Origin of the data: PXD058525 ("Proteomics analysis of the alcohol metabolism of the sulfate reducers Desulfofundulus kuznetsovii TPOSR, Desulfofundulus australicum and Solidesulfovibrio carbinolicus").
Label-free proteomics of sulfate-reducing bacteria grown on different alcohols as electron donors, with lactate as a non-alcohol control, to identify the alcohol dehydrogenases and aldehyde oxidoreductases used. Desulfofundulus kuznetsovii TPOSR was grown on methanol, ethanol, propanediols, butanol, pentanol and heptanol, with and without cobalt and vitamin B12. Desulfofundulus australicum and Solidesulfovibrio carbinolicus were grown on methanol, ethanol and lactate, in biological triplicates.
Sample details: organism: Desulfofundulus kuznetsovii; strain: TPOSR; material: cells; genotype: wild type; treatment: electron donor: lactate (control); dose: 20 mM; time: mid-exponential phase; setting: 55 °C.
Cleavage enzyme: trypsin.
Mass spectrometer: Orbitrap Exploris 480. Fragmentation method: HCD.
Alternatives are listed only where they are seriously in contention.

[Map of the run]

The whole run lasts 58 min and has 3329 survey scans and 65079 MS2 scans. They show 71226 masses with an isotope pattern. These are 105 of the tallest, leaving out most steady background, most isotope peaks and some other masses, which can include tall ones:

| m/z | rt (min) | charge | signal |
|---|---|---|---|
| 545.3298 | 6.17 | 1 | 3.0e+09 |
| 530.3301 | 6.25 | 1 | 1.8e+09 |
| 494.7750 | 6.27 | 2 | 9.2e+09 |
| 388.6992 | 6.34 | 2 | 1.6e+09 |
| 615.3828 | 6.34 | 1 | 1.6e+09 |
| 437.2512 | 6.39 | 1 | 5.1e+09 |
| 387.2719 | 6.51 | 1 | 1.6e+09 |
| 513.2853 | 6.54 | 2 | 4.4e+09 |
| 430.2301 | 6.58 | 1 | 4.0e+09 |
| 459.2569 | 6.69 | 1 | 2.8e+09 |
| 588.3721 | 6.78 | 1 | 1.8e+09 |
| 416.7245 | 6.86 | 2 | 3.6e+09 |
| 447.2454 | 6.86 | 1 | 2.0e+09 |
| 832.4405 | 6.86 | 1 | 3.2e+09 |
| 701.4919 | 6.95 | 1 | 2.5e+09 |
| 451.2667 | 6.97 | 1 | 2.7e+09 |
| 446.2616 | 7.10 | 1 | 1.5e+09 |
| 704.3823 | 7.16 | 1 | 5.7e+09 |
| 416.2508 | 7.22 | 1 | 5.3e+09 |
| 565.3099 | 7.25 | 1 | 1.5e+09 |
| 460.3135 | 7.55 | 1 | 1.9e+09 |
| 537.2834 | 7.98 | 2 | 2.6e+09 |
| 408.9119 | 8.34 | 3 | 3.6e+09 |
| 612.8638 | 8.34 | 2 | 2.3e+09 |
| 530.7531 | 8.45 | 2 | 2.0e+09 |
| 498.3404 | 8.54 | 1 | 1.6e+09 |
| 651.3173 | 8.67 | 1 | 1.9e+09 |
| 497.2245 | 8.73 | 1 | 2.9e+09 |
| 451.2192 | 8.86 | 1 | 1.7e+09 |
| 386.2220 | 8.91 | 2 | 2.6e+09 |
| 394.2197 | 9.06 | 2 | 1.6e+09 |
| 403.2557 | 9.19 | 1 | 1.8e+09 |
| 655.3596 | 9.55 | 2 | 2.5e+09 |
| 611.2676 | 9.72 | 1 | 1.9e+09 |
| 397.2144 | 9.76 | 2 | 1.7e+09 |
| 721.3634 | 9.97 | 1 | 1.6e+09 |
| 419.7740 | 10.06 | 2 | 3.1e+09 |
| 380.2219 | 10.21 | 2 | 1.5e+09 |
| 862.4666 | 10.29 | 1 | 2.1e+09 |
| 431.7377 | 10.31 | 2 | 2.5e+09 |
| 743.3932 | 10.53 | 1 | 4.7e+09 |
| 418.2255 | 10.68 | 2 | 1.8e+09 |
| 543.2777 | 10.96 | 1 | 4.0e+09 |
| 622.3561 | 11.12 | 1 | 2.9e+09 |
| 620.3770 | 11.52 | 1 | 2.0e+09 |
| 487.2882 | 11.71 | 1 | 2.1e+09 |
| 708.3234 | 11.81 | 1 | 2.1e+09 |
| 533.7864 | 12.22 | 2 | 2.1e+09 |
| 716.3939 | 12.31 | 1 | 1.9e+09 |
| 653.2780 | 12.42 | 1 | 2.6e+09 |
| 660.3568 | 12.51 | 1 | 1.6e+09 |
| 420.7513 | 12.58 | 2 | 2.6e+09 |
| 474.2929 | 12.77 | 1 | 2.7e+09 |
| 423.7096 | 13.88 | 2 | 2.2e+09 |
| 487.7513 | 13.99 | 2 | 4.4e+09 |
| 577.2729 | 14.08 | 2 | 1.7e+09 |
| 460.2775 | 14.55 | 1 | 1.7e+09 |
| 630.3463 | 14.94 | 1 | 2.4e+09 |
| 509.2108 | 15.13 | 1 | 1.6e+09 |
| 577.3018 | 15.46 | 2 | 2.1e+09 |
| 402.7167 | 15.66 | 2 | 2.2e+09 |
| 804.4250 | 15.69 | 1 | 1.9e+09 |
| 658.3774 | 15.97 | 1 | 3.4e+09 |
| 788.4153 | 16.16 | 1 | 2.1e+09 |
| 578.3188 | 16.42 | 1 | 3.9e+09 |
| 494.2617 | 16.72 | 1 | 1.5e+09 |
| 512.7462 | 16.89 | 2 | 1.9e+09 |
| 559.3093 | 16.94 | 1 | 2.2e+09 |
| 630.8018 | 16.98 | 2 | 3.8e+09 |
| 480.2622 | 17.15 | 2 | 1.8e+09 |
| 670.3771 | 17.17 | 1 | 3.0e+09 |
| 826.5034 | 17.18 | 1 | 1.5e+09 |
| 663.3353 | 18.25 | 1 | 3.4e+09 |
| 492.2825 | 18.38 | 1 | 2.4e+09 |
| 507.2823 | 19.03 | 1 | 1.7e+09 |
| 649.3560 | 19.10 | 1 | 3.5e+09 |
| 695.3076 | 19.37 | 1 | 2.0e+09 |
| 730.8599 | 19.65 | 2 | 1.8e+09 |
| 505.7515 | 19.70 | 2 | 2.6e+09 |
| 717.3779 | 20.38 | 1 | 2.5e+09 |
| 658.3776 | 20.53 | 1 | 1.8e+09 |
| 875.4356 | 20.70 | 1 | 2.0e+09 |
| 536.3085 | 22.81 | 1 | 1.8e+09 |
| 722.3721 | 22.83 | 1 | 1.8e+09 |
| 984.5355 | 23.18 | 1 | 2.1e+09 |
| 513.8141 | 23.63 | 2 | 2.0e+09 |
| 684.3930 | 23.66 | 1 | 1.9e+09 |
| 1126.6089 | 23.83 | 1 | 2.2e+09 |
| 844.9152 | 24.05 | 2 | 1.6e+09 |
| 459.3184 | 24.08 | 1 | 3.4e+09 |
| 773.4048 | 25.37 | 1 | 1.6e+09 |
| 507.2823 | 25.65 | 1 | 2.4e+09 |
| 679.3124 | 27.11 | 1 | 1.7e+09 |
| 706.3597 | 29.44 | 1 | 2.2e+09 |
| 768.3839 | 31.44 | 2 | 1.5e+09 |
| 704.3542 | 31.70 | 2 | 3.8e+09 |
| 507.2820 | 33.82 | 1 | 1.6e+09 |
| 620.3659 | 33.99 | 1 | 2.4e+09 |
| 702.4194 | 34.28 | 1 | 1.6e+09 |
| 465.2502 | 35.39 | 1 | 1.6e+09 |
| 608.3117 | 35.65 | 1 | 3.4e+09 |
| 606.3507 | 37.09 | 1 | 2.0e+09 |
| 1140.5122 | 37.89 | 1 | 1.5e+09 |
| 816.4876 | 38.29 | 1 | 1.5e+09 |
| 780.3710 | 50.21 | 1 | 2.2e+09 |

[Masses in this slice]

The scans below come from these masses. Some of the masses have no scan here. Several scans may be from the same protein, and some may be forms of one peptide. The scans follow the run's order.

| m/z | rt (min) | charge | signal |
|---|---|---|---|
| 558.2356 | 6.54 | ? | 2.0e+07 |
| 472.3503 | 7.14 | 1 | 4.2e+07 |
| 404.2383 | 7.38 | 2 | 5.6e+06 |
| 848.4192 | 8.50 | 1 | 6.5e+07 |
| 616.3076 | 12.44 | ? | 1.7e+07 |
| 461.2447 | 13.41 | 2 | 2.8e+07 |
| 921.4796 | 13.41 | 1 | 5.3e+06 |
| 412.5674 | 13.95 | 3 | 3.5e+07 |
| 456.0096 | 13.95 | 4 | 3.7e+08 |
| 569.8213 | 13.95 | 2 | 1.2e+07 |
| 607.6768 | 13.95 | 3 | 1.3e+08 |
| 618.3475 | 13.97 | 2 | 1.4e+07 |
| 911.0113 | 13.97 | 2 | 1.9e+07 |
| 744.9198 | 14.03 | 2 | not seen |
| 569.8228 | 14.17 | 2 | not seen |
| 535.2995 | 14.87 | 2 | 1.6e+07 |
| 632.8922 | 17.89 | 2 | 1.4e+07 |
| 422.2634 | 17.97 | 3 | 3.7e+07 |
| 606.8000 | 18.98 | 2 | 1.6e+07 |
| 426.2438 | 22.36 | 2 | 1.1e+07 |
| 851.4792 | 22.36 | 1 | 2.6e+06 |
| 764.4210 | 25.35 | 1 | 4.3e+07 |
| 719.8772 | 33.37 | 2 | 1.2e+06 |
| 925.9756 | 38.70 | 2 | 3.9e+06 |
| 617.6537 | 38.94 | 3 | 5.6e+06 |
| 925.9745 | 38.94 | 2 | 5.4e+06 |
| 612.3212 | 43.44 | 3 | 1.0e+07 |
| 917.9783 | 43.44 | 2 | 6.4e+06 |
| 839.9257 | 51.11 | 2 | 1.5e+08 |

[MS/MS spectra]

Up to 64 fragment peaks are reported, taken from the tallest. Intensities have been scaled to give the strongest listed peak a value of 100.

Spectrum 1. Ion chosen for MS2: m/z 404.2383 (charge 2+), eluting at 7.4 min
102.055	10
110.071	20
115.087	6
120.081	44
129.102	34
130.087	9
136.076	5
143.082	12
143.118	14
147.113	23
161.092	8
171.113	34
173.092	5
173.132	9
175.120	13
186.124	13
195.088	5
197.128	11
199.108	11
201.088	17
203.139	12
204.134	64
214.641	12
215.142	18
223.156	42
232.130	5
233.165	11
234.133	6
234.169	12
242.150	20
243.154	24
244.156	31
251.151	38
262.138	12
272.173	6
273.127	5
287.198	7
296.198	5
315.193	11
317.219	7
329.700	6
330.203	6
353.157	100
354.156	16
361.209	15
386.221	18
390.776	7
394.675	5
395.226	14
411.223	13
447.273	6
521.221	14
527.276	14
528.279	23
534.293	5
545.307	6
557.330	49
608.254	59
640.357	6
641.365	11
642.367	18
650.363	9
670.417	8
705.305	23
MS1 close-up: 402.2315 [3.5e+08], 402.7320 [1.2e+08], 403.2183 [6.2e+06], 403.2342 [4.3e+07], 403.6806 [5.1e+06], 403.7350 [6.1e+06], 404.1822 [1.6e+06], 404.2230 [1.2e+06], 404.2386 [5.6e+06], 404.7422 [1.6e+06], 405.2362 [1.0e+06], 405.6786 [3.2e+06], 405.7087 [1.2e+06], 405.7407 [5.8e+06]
First choice: HLPVVDK (strong, 90%)
From: Acetoin utilization protein AcuB (SAMN02745219_02864, A0A1M6KF41, Desulfofundulus thermosubterraneus)
Peaks accounted for: 110.071: imm. H, 129.102: y1-H2O, 130.087: y1-NH3, 147.113: y1, 223.156: a2, 251.151: b2, 262.138: y2, 296.198: int(PVV), 361.209: y3, 411.223: int(PVVD), 447.273: b4, 557.330: y5, 670.417: y6

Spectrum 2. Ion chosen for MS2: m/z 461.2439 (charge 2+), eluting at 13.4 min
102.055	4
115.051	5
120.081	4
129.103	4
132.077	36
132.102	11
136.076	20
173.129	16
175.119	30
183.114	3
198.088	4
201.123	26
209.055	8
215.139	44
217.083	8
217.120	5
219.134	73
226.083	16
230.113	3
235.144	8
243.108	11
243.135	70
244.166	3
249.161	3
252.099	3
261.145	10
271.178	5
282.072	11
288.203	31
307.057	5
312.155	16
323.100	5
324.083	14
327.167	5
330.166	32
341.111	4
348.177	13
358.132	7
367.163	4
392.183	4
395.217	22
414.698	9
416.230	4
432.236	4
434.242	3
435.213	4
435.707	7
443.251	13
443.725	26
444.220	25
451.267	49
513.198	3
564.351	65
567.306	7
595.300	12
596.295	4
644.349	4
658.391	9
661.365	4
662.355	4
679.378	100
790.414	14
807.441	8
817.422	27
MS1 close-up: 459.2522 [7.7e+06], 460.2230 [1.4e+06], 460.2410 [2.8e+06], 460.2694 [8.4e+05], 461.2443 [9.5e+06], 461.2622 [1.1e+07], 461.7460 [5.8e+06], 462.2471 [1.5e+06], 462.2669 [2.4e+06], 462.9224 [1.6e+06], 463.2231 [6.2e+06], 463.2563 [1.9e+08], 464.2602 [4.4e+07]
First choice: NQDLYLR (very strong, 98%)
From: GTPase Era (era, A0A1M6A856, Desulfofundulus thermosubterraneus)
Peaks accounted for: 136.076: imm. Y, 175.119: y1, 226.083: b2-NH3, 243.108: b2, 271.178: y2-NH3, 288.203: y2, 341.111: b3-NH3, 392.183: int(DLY), 395.217: y6-H2O²⁺, 434.242: y3-NH3, 451.267: y3, 564.351: y4, 661.365: y5-H2O, 662.355: y5-NH3, 679.378: y5, 790.414: y6-NH3, 807.441: y6

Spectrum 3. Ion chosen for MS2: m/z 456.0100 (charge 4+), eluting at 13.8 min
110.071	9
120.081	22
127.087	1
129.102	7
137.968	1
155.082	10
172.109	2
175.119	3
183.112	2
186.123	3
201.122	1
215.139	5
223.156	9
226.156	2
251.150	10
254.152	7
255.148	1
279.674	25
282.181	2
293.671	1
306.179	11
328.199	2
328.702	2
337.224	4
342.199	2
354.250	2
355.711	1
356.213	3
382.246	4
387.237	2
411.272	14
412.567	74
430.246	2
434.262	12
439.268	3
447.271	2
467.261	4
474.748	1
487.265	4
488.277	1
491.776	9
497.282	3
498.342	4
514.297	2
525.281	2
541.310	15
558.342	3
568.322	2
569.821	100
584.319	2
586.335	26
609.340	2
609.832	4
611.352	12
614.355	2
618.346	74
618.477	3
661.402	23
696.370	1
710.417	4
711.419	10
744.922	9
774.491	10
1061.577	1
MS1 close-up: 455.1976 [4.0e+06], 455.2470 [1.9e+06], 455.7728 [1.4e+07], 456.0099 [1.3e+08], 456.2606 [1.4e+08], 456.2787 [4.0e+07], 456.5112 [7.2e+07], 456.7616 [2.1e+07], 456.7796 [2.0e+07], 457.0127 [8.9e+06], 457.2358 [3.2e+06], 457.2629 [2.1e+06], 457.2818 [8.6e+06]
First choice: FGKPGVPGVDRPPTQLR (very strong, 99%)
From: 2-oxoglutarate ferredoxin oxidoreductase subunit alpha (SAMN02745219_02100, A0A1M6HUB1, Desulfofundulus thermosubterraneus)
Peaks accounted for: 120.081: imm. F, 127.087: int(PG-CO), 155.082: int(PG), 175.119: y1, 186.123: int(GK), 226.156: int(KP), 254.152: int(PGV), 293.671: b6²⁺, 342.199: b7²⁺, 356.213: y6²⁺, 382.246: int(KPGV), 412.567: y11³⁺, 430.246: b4, 434.262: y7²⁺, 487.265: b5, 491.776: y8²⁺, 525.281: int(PGVDR), 541.310: y9²⁺, 558.342: a6, 568.322: b6-H2O, 569.821: y10²⁺, 586.335: b6, 609.340: y11-H2O²⁺, 609.832: y11-NH3²⁺, 618.346: y11²⁺, 711.419: y6, 744.922: y14²⁺

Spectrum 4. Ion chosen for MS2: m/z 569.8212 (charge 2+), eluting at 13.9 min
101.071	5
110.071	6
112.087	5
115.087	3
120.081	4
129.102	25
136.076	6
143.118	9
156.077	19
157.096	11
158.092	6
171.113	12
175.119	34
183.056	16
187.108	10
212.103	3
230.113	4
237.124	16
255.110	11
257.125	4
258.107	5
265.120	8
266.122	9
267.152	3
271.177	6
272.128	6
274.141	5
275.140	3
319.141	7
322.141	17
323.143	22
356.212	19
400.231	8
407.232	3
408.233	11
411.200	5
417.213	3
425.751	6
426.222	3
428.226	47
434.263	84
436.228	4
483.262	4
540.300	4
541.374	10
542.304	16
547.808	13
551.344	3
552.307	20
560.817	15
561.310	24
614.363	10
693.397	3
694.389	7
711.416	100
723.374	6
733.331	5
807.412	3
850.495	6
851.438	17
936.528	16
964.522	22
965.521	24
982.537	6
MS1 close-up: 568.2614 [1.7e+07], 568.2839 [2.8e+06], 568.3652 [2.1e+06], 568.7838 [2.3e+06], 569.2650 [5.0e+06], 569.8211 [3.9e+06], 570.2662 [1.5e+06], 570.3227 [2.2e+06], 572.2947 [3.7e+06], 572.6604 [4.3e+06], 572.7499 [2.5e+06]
Against scan 3, this peptide measures about 682.38 Da lighter. The two peak together, so the shorter may have broken off the longer in the ion source. The peaks in common include that scan's y1, y6, y6²⁺ and y7²⁺.
First choice: GVDRPPTQLR (very strong, 99%)
From: 2-oxoglutarate ferredoxin oxidoreductase subunit alpha (SAMN02745219_02100, A0A1M6HUB1, Desulfofundulus thermosubterraneus)
Peaks accounted for: 101.071: imm. Q, 112.087: imm. R-NH3, 129.102: a2, 157.096: b2, 158.092: y1-NH3, 175.119: y1, 212.103: int(TQ-H2O), 230.113: int(TQ), 271.177: y2-NH3, 356.212: y6²⁺, 400.231: a4, 411.200: b4-NH3, 417.213: b8-H2O²⁺, 425.751: y7-NH3²⁺, 426.222: b8²⁺, 428.226: b4, 434.263: y7²⁺, 483.262: y8-NH3²⁺, 560.817: precursor-H2O²⁺, 561.310: precursor-NH3²⁺, 614.363: y5, 694.389: y6-NH3, 711.416: y6, 723.374: b7, 850.495: y7-NH3, 851.438: b8, 936.528: a9, 964.522: b9, 965.521: y8-NH3, 982.537: y8

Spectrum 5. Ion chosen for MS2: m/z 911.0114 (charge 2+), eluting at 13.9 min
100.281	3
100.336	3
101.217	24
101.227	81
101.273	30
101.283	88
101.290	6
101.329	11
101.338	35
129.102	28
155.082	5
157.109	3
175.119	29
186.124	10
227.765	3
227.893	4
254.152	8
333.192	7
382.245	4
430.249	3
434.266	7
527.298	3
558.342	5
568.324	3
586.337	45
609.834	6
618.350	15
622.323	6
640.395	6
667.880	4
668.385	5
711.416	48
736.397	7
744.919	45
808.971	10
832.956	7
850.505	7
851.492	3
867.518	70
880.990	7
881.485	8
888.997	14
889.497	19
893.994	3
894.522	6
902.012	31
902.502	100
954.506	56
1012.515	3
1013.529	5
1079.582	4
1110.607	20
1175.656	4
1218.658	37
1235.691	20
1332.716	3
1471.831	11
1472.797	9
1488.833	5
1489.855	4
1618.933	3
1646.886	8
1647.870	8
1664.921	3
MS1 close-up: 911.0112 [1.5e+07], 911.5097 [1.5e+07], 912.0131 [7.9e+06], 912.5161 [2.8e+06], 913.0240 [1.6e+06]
The same neutral mass as scan 3, at another charge and at about the same time. The peaks in common include scan 3's b4, b6, y1, y6, y11²⁺ and y14²⁺.
First choice: FGKPGVPGVDRPPTQLR (very strong, 99%)
From: 2-oxoglutarate ferredoxin oxidoreductase subunit alpha (SAMN02745219_02100, A0A1M6HUB1, Desulfofundulus thermosubterraneus)
Peaks accounted for: 155.082: int(PG), 157.109: y1-H2O, 175.119: y1, 186.124: int(GK), 254.152: int(PGV), 333.192: b3, 382.245: int(KPGV), 430.249: b4, 558.342: a6, 568.324: b6-H2O, 586.337: b6, 609.834: y11-NH3²⁺, 618.350: y11²⁺, 667.880: y12²⁺, 668.385: y12²⁺ iso1, 711.416: y6, 744.919: y14²⁺, 808.971: y15²⁺, 867.518: y7, 902.012: precursor-H2O²⁺, 902.502: precursor-NH3²⁺, 954.506: b10, 1110.607: b11, 1218.658: y11-NH3, 1235.691: y11, 1488.833: y14

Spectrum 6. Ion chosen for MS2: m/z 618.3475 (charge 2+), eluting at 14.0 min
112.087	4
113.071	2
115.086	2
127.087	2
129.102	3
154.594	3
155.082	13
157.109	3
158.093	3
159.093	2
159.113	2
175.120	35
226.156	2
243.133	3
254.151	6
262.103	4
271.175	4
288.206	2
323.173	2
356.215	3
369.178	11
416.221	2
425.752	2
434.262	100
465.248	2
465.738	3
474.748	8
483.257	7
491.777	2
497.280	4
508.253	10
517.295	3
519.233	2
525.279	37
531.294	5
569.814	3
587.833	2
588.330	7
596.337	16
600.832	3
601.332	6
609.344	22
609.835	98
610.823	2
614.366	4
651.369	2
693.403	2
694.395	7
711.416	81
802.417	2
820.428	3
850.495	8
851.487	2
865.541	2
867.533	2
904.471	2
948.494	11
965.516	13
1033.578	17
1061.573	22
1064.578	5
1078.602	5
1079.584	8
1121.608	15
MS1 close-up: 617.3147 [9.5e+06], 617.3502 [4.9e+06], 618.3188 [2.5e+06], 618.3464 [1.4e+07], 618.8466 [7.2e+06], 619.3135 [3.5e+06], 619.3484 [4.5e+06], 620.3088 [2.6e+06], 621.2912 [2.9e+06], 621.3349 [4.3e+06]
Against scan 4, this peptide measures about 97.05 Da heavier. The two peak together, so the shorter may have broken off the longer in the ion source. The peaks in common include scan 4's y1, y5, y6, y6²⁺ and y7²⁺. Moved by the same mass, divided by the ion's charge: scan 4's b2 to 254.151 (b3 here), b4 to 525.279 (b5 here), b7 to 820.428 (b8 here), b8 to 948.494 (b9 here), b8²⁺ to 474.748 (b9²⁺ here).
First choice: PGVDRPPTQLR (very strong, 99%)
From: 2-oxoglutarate ferredoxin oxidoreductase subunit alpha (SAMN02745219_02100, A0A1M6HUB1, Desulfofundulus thermosubterraneus)
Peaks accounted for: 112.087: imm. R-NH3, 127.087: a2, 155.082: b2, 157.109: y1-H2O, 158.093: y1-NH3, 175.120: y1, 226.156: a3, 254.151: b3, 271.175: y2-NH3, 288.206: y2, 356.215: y6²⁺, 369.178: b4, 425.752: y7-NH3²⁺, 434.262: y7²⁺, 465.738: b9-H2O²⁺, 474.748: b9²⁺, 483.257: y8-NH3²⁺, 491.777: y8²⁺, 508.253: b5-NH3, 525.279: b5, 531.294: b10²⁺, 569.814: y10²⁺, 609.344: precursor-H2O²⁺, 609.835: precursor-NH3²⁺, 614.366: y5, 693.403: y6-H2O, 694.395: y6-NH3, 711.416: y6, 802.417: b8-H2O, 820.428: b8, 850.495: y7-NH3, 948.494: b9, 965.516: y8-NH3, 1033.578: a10, 1061.573: b10, 1064.578: y9-NH3, 1121.608: y10-NH3

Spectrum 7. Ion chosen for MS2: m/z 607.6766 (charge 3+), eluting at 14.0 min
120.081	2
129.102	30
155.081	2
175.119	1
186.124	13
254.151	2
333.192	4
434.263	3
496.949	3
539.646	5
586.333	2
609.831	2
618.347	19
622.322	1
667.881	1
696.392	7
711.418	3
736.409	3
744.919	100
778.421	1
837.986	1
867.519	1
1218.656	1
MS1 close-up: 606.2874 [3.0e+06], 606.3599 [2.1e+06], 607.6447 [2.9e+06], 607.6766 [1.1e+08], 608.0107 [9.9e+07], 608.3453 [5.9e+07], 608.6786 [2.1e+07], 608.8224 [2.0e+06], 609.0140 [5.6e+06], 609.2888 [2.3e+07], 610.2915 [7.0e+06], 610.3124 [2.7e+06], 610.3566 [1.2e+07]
Same neutral mass as scan 5, in a different charge state and at about the same time. Recurring here: that scan's b3, b6, y1, y6, y7, y11²⁺, y12²⁺ and y14²⁺.
First choice: FGKPGVPGVDRPPTQLR (strong, 90%)
From: 2-oxoglutarate ferredoxin oxidoreductase subunit alpha (SAMN02745219_02100, A0A1M6HUB1, Desulfofundulus thermosubterraneus)
Peaks accounted for: 120.081: imm. F, 155.081: int(PG), 175.119: y1, 186.124: int(GK), 254.151: int(PGV), 333.192: b3, 434.263: y7²⁺, 496.949: y14³⁺, 539.646: y15³⁺, 586.333: b6, 609.831: y11-NH3²⁺, 618.347: y11²⁺, 667.881: y12²⁺, 696.392: y13²⁺, 711.418: y6, 736.409: y14-NH3²⁺, 744.919: y14²⁺, 867.519: y7, 1218.656: y11-NH3

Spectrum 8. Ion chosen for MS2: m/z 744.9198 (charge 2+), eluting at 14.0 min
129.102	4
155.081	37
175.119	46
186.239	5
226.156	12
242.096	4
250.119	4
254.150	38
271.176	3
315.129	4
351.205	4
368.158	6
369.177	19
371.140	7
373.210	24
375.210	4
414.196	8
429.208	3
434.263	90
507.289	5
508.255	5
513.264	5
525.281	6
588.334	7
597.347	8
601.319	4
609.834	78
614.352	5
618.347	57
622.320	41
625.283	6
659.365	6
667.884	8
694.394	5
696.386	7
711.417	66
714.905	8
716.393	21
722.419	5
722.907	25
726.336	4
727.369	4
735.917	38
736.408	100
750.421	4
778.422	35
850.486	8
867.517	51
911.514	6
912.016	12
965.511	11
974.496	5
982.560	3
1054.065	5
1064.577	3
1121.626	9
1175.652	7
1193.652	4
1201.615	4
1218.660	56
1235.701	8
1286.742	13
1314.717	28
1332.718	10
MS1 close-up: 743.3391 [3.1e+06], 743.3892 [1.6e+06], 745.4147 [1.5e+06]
Relative to scan 6, the neutral mass is about 253.14 Da heavier. Recurring here: that scan's b2, b3, y1, y6 and y7²⁺. Moved by the same mass, divided by the ion's charge: scan 6's b4 to 622.320 (b7 here), b5 to 778.422 (b8 here), b9²⁺ to 601.319 (b12²⁺ here), b10 to 1314.717 (b13 here), y5 to 867.517 (y7 here).
First choice: PGVPGVDRPPTQLR (very strong, 99%)
From: 2-oxoglutarate ferredoxin oxidoreductase subunit alpha (SAMN02745219_02100, A0A1M6HUB1, Desulfofundulus thermosubterraneus)
Peaks accounted for: 155.081: b2, 175.119: y1, 226.156: a3, 254.150: b3, 271.176: y2-NH3, 351.205: b4, 369.177: int(PGVD), 434.263: y7²⁺, 507.289: b6, 525.281: int(PGVDR), 601.319: b12²⁺, 609.834: y11-NH3²⁺, 618.347: y11²⁺, 622.320: b7, 659.365: y12-NH3²⁺, 667.884: y12²⁺, 694.394: y6-NH3, 696.386: y13²⁺, 711.417: y6, 735.917: precursor-H2O²⁺, 736.408: precursor-NH3²⁺, 778.422: b8, 850.486: y7-NH3, 867.517: y7, 965.511: y8-NH3, 1064.577: y9-NH3, 1218.660: y11-NH3, 1314.717: b13

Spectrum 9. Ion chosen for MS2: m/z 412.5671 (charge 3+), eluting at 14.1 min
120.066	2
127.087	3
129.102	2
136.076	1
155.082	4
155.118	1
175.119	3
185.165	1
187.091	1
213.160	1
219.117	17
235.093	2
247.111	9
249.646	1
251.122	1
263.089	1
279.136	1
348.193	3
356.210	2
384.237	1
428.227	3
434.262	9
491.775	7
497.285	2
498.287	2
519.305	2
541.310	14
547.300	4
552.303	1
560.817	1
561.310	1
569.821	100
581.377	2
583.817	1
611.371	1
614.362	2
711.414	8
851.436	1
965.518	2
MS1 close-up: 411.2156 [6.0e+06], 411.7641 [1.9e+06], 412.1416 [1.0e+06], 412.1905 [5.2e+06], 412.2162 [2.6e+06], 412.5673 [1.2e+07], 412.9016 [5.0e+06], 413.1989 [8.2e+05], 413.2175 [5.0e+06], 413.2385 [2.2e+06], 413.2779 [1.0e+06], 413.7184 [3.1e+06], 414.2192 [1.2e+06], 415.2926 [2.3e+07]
Same neutral mass as scan 6, at another charge and at about the same time. Recurring here: scan 6's b2, y1, y5, y6, y6²⁺, y7²⁺, y8²⁺ and y10²⁺.
First choice: PGVDRPPTQLR (very strong, 99%)
From: 2-oxoglutarate ferredoxin oxidoreductase subunit alpha (SAMN02745219_02100, A0A1M6HUB1, Desulfofundulus thermosubterraneus)
Peaks accounted for: 127.087: a2, 155.082: b2, 175.119: y1, 356.210: y6²⁺, 428.227: int(GVDR), 434.262: y7²⁺, 491.775: y8²⁺, 541.310: y9²⁺, 560.817: y10-H2O²⁺, 561.310: y10-NH3²⁺, 569.821: y10²⁺, 614.362: y5, 711.414: y6, 965.518: y8-NH3

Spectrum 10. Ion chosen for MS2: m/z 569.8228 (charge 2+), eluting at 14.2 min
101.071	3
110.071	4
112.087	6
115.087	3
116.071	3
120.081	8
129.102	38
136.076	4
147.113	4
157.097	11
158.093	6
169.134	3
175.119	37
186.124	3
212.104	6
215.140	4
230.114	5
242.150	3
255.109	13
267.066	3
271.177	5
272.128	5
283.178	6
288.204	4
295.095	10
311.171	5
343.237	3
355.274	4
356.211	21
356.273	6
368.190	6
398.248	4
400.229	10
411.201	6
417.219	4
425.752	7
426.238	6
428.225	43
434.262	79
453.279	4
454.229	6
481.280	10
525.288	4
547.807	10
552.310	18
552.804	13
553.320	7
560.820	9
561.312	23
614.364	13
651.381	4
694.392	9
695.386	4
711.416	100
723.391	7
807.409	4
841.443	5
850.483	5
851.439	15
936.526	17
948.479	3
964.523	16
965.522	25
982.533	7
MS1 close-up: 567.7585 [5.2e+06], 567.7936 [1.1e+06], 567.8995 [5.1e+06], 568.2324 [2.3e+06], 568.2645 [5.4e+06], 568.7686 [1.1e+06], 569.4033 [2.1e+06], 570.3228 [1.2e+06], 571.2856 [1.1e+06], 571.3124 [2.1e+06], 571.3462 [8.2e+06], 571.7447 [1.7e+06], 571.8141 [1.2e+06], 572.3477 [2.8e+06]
Same precursor as scan 4 and at about the same time. Recurring here: scan 4's b4, b8, b9, y1, y5, y6, y6²⁺ and y7²⁺.
First choice: GVDRPPTQLR (very strong, 99%)
From: 2-oxoglutarate ferredoxin oxidoreductase subunit alpha (SAMN02745219_02100, A0A1M6HUB1, Desulfofundulus thermosubterraneus)
Peaks accounted for: 101.071: imm. Q, 112.087: imm. R-NH3, 129.102: a2, 157.097: b2, 158.093: y1-NH3, 175.119: y1, 212.104: int(TQ-H2O), 230.114: int(TQ), 242.150: int(QL), 271.177: y2-NH3, 272.128: b3, 288.204: y2, 356.211: y6²⁺, 400.229: a4, 411.201: b4-NH3, 417.219: b8-H2O²⁺, 425.752: y7-NH3²⁺, 428.225: b4, 434.262: y7²⁺, 560.820: precursor-H2O²⁺, 561.312: precursor-NH3²⁺, 614.364: y5, 694.392: y6-NH3, 711.416: y6, 850.483: y7-NH3, 851.439: b8, 936.526: a9, 964.523: b9, 965.522: y8-NH3

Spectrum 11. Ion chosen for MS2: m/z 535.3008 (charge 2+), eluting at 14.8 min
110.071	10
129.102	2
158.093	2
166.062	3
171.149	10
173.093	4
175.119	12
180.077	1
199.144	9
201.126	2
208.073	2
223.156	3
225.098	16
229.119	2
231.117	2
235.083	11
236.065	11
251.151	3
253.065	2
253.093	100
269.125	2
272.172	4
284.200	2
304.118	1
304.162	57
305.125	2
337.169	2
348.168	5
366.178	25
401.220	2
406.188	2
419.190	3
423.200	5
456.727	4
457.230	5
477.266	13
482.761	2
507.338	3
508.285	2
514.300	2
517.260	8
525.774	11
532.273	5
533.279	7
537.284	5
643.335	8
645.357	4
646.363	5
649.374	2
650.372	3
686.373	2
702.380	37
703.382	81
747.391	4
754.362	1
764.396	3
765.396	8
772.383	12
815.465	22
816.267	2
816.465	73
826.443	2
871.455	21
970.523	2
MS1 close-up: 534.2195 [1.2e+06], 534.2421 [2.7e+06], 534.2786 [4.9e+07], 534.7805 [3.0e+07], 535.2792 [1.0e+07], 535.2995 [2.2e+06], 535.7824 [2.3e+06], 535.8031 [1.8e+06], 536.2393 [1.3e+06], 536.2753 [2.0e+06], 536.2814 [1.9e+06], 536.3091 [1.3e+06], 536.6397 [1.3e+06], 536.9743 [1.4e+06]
First choice: VVVEEIEPR (strong, 90%)
From: GTPase Era (era, A0A1M6A856, Desulfofundulus thermosubterraneus)
Peaks accounted for: 158.093: y1-NH3, 171.149: a2, 175.119: y1, 199.144: b2, 272.172: y2, 514.300: y4, 772.383: y6, 871.455: y7, 970.523: y8

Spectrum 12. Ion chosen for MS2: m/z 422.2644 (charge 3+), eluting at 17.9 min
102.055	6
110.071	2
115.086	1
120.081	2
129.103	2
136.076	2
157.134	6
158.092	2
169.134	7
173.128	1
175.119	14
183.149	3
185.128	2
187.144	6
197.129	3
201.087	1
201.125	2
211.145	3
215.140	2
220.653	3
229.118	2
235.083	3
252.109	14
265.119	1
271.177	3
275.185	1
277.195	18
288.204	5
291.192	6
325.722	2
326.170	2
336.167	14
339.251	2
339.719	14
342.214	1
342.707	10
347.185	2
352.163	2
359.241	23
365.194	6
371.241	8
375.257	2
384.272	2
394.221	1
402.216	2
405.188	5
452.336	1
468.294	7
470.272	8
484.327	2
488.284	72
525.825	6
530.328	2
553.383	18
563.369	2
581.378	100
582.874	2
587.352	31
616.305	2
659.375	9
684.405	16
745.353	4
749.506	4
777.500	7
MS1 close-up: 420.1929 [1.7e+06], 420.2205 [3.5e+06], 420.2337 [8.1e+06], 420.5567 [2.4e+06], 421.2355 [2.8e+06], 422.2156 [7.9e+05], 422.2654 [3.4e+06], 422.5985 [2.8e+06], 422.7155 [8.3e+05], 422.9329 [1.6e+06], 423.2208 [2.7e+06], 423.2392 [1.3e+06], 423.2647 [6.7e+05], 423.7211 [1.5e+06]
First choice: TLRPLPVEAIR (very strong, 99%)
From: 2-oxoglutarate ferredoxin oxidoreductase subunit alpha (SAMN02745219_02100, A0A1M6HUB1, Desulfofundulus thermosubterraneus)
Peaks accounted for: 102.055: imm. E, 157.134: int(AI-CO), 158.092: y1-NH3, 175.119: y1, 183.149: int(PL-CO), 185.128: int(AI), 187.144: a2, 197.129: b2-H2O, 201.087: int(EA), 201.125: int(VE-CO), 211.145: int(PL), 215.140: b2, 229.118: int(VE), 271.177: y2-NH3, 288.204: y2, 291.192: b5²⁺, 326.170: int(PVE), 339.719: b6²⁺, 342.214: y3-NH3, 342.707: y6²⁺, 359.241: y3, 371.241: b3, 468.294: b4, 470.272: y4-H2O, 488.284: y4, 525.825: y9²⁺, 553.383: a5, 563.369: b5-H2O, 581.378: b5, 587.352: y5, 684.405: y6, 749.506: a7, 777.500: b7

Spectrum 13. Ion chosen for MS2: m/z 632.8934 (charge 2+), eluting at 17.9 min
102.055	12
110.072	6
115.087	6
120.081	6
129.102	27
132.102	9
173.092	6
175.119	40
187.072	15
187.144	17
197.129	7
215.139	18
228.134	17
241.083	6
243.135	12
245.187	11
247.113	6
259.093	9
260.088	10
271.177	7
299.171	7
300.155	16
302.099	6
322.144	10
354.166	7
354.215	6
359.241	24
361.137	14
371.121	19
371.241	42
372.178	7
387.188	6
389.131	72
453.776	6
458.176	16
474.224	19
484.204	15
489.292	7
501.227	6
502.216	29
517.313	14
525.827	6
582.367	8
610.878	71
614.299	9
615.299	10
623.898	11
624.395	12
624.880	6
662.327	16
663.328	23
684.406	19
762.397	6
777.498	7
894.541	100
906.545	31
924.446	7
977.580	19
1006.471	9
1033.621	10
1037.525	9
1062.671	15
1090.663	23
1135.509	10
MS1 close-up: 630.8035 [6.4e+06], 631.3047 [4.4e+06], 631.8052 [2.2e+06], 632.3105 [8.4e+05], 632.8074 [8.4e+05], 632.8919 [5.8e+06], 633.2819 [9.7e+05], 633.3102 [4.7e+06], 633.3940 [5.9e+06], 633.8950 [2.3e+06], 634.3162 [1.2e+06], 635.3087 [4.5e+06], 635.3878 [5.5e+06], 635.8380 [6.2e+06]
Same neutral mass as scan 12, at another charge and at about the same time. Recurring here: that scan's b2, b3, b7, y1, y3, y6 and y9²⁺.
First choice: TLRPLPVEAIR (very strong, 99%)
From: 2-oxoglutarate ferredoxin oxidoreductase subunit alpha (SAMN02745219_02100, A0A1M6HUB1, Desulfofundulus thermosubterraneus)
Peaks accounted for: 102.055: imm. E, 175.119: y1, 187.144: a2, 197.129: b2-H2O, 215.139: b2, 271.177: y2-NH3, 300.155: int(VEA), 354.215: b3-NH3, 359.241: y3, 371.241: b3, 453.776: b8²⁺, 489.292: b9²⁺, 517.313: y9-NH3²⁺, 525.827: y9²⁺, 582.367: y10²⁺, 684.406: y6, 777.498: b7, 894.541: y8, 906.545: b8, 977.580: b9, 1033.621: y9-NH3, 1062.671: a10, 1090.663: b10

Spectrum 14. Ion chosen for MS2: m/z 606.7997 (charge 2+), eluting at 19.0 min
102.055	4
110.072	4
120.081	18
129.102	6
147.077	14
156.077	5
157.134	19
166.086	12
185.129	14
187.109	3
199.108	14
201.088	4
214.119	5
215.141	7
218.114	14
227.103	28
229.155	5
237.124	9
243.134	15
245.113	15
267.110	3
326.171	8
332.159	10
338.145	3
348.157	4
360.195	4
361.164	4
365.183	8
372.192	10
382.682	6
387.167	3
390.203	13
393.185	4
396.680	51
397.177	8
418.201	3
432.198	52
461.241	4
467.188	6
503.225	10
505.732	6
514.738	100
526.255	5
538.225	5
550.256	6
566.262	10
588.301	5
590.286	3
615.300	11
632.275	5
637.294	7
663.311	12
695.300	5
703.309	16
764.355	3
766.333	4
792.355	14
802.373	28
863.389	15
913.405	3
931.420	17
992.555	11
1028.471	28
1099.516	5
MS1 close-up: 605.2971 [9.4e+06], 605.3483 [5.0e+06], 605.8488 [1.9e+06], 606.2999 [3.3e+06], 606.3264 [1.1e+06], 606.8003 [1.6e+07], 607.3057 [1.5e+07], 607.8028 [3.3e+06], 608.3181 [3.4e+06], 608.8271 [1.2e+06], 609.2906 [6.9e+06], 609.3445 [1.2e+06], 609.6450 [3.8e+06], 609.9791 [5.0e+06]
First choice: IAPEVAEHEAF (very strong, 99%)
From: 2-oxoglutarate ferredoxin oxidoreductase subunit alpha (SAMN02745219_02100, A0A1M6HUB1, Desulfofundulus thermosubterraneus)
Peaks accounted for: 102.055: imm. E, 110.072: imm. H, 120.081: imm. F, 157.134: a2, 166.086: y1, 185.129: b2, 199.108: int(PE-CO), 201.088: int(AE), 227.103: int(PE), 237.124: y2, 267.110: int(EH), 326.171: int(PEV), 338.145: int(AEH), 348.157: y3-H2O, 467.188: int(AEHE), 503.225: y4, 505.732: y9-H2O²⁺, 514.738: y9²⁺, 526.255: int(PEVAE), 550.256: y10²⁺, 632.275: y5, 663.311: int(PEVAEH), 703.309: y6, 802.373: y7, 913.405: y8-H2O, 931.420: y8, 1028.471: y9, 1099.516: y10

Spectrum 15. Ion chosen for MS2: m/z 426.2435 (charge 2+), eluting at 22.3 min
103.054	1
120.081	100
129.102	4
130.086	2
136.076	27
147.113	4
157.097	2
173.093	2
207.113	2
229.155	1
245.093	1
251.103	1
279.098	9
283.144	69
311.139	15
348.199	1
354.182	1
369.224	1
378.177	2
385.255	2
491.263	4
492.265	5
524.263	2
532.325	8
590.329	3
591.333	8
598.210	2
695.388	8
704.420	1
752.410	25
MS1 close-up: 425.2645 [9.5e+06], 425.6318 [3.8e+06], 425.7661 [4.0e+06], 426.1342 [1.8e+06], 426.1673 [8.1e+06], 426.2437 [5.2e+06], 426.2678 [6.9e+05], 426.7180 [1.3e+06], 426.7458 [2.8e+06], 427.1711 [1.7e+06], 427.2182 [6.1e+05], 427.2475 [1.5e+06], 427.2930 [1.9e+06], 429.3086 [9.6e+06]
First choice: VGYFRPI (very strong, 98%)
From: 2-oxoglutarate ferredoxin oxidoreductase subunit alpha (SAMN02745219_02100, A0A1M6HUB1, Desulfofundulus thermosubterraneus)
Peaks accounted for: 120.081: imm. F, 129.102: a2, 136.076: imm. Y, 157.097: b2, 229.155: y2, 283.144: int(YF-CO), 311.139: int(YF), 348.199: y5²⁺, 385.255: y3, 524.263: int(GYFR), 532.325: y4, 695.388: y5, 752.410: y6

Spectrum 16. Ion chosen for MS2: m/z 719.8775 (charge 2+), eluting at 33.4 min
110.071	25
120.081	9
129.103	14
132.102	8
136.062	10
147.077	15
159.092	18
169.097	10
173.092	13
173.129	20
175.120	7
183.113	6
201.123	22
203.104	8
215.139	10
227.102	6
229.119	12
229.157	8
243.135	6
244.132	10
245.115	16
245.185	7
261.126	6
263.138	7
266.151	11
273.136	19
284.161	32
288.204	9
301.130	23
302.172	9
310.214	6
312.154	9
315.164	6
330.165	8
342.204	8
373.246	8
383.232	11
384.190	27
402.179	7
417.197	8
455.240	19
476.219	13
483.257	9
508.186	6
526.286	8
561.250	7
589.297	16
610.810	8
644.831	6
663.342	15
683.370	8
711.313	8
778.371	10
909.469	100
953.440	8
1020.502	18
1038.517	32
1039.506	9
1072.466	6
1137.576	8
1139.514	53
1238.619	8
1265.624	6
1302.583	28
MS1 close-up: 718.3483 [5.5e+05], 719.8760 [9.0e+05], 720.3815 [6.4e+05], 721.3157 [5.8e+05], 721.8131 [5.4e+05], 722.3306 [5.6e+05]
First choice: LSTVEPESLVHDL (very strong, 99%)
From: Acetoin utilization protein AcuB (SAMN02745219_02864, A0A1M6KF41, Desulfofundulus thermosubterraneus)
Peaks accounted for: 110.071: imm. H, 132.102: y1, 173.129: a2, 183.113: b2-H2O, 201.123: b2, 227.102: int(EP), 229.119: y2-H2O, 284.161: b3-H2O, 302.172: b3, 312.154: int(TVE-H2O), 330.165: int(TVE), 383.232: b4-H2O, 384.190: y3, 417.197: int(STVE), 455.240: y8²⁺, 483.257: y4, 526.286: int(PESLV), 610.810: y11-H2O²⁺, 663.342: y12²⁺, 683.370: y6, 909.469: y8, 1020.502: y9-H2O, 1038.517: y9, 1137.576: y10, 1238.619: y11

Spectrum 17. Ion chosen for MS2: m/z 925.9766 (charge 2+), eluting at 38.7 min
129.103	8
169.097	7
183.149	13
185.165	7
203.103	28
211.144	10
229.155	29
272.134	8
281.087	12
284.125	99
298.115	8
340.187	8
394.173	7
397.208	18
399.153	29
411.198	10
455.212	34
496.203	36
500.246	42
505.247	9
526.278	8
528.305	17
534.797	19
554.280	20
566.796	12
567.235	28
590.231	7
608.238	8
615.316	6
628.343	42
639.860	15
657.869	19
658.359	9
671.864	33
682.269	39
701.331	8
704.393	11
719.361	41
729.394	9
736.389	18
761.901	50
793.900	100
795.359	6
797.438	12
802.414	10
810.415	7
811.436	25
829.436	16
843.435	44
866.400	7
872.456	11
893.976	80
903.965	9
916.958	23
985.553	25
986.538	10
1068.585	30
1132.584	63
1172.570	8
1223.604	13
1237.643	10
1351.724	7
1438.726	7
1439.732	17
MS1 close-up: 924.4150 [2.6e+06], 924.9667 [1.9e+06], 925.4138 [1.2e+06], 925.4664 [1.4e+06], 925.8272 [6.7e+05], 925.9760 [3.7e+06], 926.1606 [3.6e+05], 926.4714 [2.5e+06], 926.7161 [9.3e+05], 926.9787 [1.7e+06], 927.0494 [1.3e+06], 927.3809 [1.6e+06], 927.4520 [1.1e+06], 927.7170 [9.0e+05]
First choice: RDIDKPFLM(ox)PIEDVF (very strong, 99%)
From: Elongation factor Tu (tuf, A0A4P6HN18, Solidesulfovibrio carbinolicus)
Peaks accounted for: 272.134: b2, 340.187: int(PIE), 455.212: int(PIED), 500.246: b4, 505.247: int(PFLM(ox)), 554.280: int(PIEDV), 566.796: b9²⁺, 615.316: b10²⁺, 628.343: b5, 671.864: b11²⁺, 719.361: y6, 736.389: b12²⁺, 793.900: b13²⁺, 843.435: b14²⁺, 866.400: y7, 872.456: b7, 893.976: precursor-CH4SO²⁺, 916.958: precursor-H2O²⁺, 985.553: b8, 1068.585: b9-CH4SO, 1132.584: b9, 1223.604: y10

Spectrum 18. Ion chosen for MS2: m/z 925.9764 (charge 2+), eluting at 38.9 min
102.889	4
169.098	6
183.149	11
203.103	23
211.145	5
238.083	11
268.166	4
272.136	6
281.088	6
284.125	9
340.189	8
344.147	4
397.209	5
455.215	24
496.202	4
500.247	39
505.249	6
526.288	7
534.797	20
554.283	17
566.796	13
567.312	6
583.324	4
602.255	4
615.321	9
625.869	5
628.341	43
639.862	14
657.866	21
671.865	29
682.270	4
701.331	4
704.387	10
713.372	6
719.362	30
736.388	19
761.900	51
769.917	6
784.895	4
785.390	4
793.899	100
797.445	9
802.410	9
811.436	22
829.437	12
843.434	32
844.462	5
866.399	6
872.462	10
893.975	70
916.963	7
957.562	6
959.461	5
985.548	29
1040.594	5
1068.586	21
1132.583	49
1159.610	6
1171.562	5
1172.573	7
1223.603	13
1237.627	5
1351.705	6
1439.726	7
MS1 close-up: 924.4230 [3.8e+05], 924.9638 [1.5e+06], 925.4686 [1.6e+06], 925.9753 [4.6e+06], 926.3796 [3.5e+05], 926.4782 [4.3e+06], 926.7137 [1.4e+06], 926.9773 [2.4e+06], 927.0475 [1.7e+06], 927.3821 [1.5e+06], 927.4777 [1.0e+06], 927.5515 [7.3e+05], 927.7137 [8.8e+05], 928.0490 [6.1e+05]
Same precursor as scan 17 and at about the same time. The peaks in common include that scan's b10²⁺, b11²⁺, b12²⁺, b13²⁺, b14²⁺, y6, y7 and y10.
First choice: RDIDKPFLM(ox)PIEDVF (very strong, 99%)
From: Elongation factor Tu (tuf, A0A4P6HN18, Solidesulfovibrio carbinolicus)
Peaks accounted for: 183.149: int(PI-CO), 211.145: int(PI), 272.136: b2, 340.189: int(PIE), 344.147: int(DID), 455.215: int(PIED), 500.247: b4, 505.249: int(PFLM(ox)), 554.283: int(PIEDV), 566.796: b9²⁺, 615.321: b10²⁺, 628.341: b5, 671.865: b11²⁺, 719.362: y6, 736.388: b12²⁺, 784.895: b13-H2O²⁺, 785.390: b13-NH3²⁺, 793.899: b13²⁺, 843.434: b14²⁺, 866.399: y7, 872.462: b7, 893.975: precursor-CH4SO²⁺, 916.963: precursor-H2O²⁺, 985.548: b8, 1068.586: b9-CH4SO, 1132.583: b9, 1159.610: y10-CH4SO, 1223.603: y10, 1351.705: y11

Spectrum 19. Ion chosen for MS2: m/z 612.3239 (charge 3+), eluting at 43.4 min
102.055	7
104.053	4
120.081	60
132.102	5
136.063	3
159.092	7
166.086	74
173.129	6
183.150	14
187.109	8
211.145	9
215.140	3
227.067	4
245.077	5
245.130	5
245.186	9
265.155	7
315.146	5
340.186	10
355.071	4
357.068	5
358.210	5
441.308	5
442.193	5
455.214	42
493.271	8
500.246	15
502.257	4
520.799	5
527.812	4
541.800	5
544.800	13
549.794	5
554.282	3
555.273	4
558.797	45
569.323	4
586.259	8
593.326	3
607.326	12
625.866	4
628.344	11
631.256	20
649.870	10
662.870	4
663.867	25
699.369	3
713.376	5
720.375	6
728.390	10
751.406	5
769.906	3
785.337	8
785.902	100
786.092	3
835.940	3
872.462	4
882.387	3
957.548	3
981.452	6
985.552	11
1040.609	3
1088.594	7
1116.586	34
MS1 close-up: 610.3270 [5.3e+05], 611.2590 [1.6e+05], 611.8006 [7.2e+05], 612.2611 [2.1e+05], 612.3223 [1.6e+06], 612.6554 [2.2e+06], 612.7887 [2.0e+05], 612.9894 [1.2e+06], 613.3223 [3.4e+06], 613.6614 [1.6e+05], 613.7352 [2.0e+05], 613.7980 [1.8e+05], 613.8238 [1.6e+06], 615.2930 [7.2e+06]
Compared with scan 18, the neutral mass is about 15.99 Da lighter. Recurring here: that scan's b4, b5, b7 and b8. Moved by the same mass, divided by the ion's charge: that scan's b9 to 1116.586, b9²⁺ to 558.797, b10²⁺ to 607.326, b11²⁺ to 663.867, b12²⁺ to 728.390.
First choice: RDIDKPFLMPIEDVF (strong, 90%)
From: Elongation factor Tu (tuf, A0A4P6HN18, Solidesulfovibrio carbinolicus)
Peaks accounted for: 102.055: imm. E, 104.053: imm. M, 120.081: imm. F, 166.086: y1, 183.150: int(PI-CO), 211.145: int(PI), 227.067: int(ED-H2O), 245.077: int(ED), 245.130: int(PF), 265.155: y2, 340.186: int(PIE), 358.210: int(PFL), 455.214: int(PIED), 493.271: b8²⁺, 500.246: b4, 549.794: b9-H2O²⁺, 554.282: int(PIEDV), 558.797: b9²⁺, 607.326: b10²⁺, 628.344: b5, 663.867: b11²⁺, 728.390: b12²⁺, 785.902: b13²⁺, 872.462: b7, 957.548: a8, 985.552: b8, 1088.594: a9, 1116.586: b9

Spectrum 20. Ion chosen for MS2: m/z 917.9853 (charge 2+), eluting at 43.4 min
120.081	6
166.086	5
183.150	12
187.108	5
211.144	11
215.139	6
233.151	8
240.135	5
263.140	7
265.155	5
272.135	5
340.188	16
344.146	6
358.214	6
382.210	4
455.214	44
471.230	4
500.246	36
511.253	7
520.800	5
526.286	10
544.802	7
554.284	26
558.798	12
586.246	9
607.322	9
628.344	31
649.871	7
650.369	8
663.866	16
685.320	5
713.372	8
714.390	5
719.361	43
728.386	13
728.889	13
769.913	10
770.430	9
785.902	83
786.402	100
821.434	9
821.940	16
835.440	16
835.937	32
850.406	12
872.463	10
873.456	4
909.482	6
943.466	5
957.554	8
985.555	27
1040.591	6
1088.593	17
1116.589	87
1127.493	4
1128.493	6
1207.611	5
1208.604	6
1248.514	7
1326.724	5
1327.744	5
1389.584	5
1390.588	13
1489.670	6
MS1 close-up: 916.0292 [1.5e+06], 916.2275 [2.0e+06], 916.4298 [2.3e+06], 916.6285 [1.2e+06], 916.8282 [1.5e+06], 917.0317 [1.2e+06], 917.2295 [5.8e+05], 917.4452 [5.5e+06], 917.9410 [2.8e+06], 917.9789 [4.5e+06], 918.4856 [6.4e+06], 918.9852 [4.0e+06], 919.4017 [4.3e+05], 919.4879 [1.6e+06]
Same neutral mass as scan 19, at another charge and at about the same time. Recurring here: scan 19's b9, b9²⁺, b10²⁺, b11²⁺, b12²⁺, b13²⁺, y1 and y2.
First choice: RDIDKPFLMPIEDVF (strong, 90%)
From: Elongation factor Tu (tuf, A0A4P6HN18, Solidesulfovibrio carbinolicus)
Peaks accounted for: 120.081: imm. F, 166.086: y1, 183.150: int(PI-CO), 211.144: int(PI), 265.155: y2, 272.135: b2, 340.188: int(PIE), 344.146: int(DID), 358.214: int(PFL), 455.214: int(PIED), 471.230: int(MPIE), 500.246: b4, 554.284: int(PIEDV), 558.798: b9²⁺, 607.322: b10²⁺, 628.344: b5, 663.866: b11²⁺, 719.361: y6, 728.386: b12²⁺, 728.889: b12²⁺ iso1, 785.902: b13²⁺, 786.402: b13²⁺ iso1, 835.440: b14²⁺, 850.406: y7, 872.463: b7, 957.554: a8, 985.555: b8, 1088.593: a9, 1116.589: b9, 1207.611: y10, 1208.604: y10 iso1, 1326.724: b11

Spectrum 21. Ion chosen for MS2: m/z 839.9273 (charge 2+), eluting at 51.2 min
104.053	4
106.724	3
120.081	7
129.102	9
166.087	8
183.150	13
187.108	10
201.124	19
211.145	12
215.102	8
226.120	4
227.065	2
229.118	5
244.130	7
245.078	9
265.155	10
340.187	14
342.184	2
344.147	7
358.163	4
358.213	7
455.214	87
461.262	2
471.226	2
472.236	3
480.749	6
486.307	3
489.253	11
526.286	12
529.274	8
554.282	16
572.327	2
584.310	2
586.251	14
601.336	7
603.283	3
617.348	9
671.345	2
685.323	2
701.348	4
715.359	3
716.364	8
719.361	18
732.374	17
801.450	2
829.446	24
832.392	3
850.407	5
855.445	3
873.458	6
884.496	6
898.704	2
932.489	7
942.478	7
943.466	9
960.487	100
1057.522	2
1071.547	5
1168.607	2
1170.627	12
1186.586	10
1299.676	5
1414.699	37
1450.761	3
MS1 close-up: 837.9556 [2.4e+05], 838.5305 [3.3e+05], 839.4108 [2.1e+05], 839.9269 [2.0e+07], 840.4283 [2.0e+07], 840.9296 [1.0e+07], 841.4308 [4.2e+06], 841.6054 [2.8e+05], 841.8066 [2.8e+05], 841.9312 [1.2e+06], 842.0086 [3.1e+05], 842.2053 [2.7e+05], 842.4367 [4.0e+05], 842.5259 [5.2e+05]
Against scan 19, this peptide measures about 156.11 Da lighter. Shared peaks include that scan's y1 and y2. Shifted by that mass, divided by the ion's charge: that scan's b5 to 472.236 (b4 here), b7 to 716.364 (b6 here), b8 to 829.446 (b7 here), b9 to 960.487 (b8 here), b9²⁺ to 480.749 (b8²⁺ here).
First choice: DIDKPFLMPIEDVF (very strong, 99%)
From: Elongation factor Tu (tuf, A0A4P6HN18, Solidesulfovibrio carbinolicus)
Peaks accounted for: 104.053: imm. M, 120.081: imm. F, 166.087: y1, 183.150: int(PI-CO), 187.108: int(DV-CO), 201.124: a2, 211.145: int(PI), 215.102: int(DV), 227.065: int(ED-H2O), 229.118: b2, 244.130: int(DK), 245.078: int(ED), 265.155: y2, 340.187: int(PIE), 342.184: int(LMP), 344.147: b3, 358.163: int(IED), 358.213: int(PFL), 455.214: b4-NH3, 471.226: int(MPIE), 472.236: b4, 480.749: b8²⁺, 486.307: int(KPFL), 489.253: int(PFLM), 529.274: b9²⁺, 554.282: int(PIEDV), 701.348: y6-H2O, 716.364: b6, 719.361: y6, 801.450: a7, 829.446: b7, 832.392: y7-H2O, 850.407: y7, 932.489: a8, 942.478: b8-H2O, 943.466: b8-NH3, 960.487: b8, 1170.627: b10, 1299.676: b11, 1414.699: b12

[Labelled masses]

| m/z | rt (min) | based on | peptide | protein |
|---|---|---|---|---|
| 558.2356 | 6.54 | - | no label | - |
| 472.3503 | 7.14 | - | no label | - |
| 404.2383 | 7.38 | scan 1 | HLPVVDK | Acetoin utilization protein AcuB (A0A1M6KF41) |
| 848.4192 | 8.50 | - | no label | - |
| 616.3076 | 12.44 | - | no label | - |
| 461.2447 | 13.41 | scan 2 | NQDLYLR | era |
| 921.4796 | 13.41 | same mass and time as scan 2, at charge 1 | NQDLYLR | era |
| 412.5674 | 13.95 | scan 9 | PGVDRPPTQLR | 2-oxoglutarate ferredoxin oxidoreductase subunit alpha (A0A1M6HUB1) |
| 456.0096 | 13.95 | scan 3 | FGKPGVPGVDRPPTQLR | 2-oxoglutarate ferredoxin oxidoreductase subunit alpha (A0A1M6HUB1) |
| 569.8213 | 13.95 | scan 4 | GVDRPPTQLR | 2-oxoglutarate ferredoxin oxidoreductase subunit alpha (A0A1M6HUB1) |
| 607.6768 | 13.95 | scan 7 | FGKPGVPGVDRPPTQLR | 2-oxoglutarate ferredoxin oxidoreductase subunit alpha (A0A1M6HUB1) |
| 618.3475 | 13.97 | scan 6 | PGVDRPPTQLR | 2-oxoglutarate ferredoxin oxidoreductase subunit alpha (A0A1M6HUB1) |
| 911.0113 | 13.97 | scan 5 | FGKPGVPGVDRPPTQLR | 2-oxoglutarate ferredoxin oxidoreductase subunit alpha (A0A1M6HUB1) |
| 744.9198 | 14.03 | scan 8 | PGVPGVDRPPTQLR | 2-oxoglutarate ferredoxin oxidoreductase subunit alpha (A0A1M6HUB1) |
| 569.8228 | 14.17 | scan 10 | GVDRPPTQLR | 2-oxoglutarate ferredoxin oxidoreductase subunit alpha (A0A1M6HUB1) |
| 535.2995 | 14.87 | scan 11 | VVVEEIEPR | era |
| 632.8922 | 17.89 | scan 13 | TLRPLPVEAIR | 2-oxoglutarate ferredoxin oxidoreductase subunit alpha (A0A1M6HUB1) |
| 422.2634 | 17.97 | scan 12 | TLRPLPVEAIR | 2-oxoglutarate ferredoxin oxidoreductase subunit alpha (A0A1M6HUB1) |
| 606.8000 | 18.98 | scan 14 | IAPEVAEHEAF | 2-oxoglutarate ferredoxin oxidoreductase subunit alpha (A0A1M6HUB1) |
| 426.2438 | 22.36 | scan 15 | VGYFRPI | 2-oxoglutarate ferredoxin oxidoreductase subunit alpha (A0A1M6HUB1) |
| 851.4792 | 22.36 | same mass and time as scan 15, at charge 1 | VGYFRPI | 2-oxoglutarate ferredoxin oxidoreductase subunit alpha (A0A1M6HUB1) |
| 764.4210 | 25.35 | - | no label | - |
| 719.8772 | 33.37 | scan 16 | LSTVEPESLVHDL | Acetoin utilization protein AcuB (A0A1M6KF41) |
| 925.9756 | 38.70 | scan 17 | RDIDKPFLM(ox)PIEDVF | tuf |
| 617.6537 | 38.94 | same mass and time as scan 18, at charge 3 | RDIDKPFLM(ox)PIEDVF | tuf |
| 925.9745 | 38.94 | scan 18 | RDIDKPFLM(ox)PIEDVF | tuf |
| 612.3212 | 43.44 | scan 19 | RDIDKPFLMPIEDVF | tuf |
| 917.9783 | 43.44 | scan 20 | RDIDKPFLMPIEDVF | tuf |
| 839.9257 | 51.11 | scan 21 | DIDKPFLMPIEDVF | tuf |

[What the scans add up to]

- Scans 1 and 16: 2 peptides of Acetoin utilization protein AcuB (SAMN02745219_02864, A0A1M6KF41, Desulfofundulus thermosubterraneus). These scans cover residues 34-40 and 187-199 of its 210 residues.
- Scans 2 and 11: 2 peptides of GTPase Era (era, A0A1M6A856, Desulfofundulus thermosubterraneus). These scans cover residues 215-223 and 286-292 of its 300 residues.
- Scans 3, 4, 5, 6, 7, 8, 9, 10, 12, 13, 14 and 15: 7 peptides of 2-oxoglutarate ferredoxin oxidoreductase subunit alpha (SAMN02745219_02100, A0A1M6HUB1, Desulfofundulus thermosubterraneus). These scans cover residues 205-221, 244-254 and 287-304 of its 362 residues.
- Scans 17, 18, 19, 20 and 21: 2 peptides of Elongation factor Tu (tuf, A0A4P6HN18, Solidesulfovibrio carbinolicus). These scans cover residues 208-222 of its 397 residues.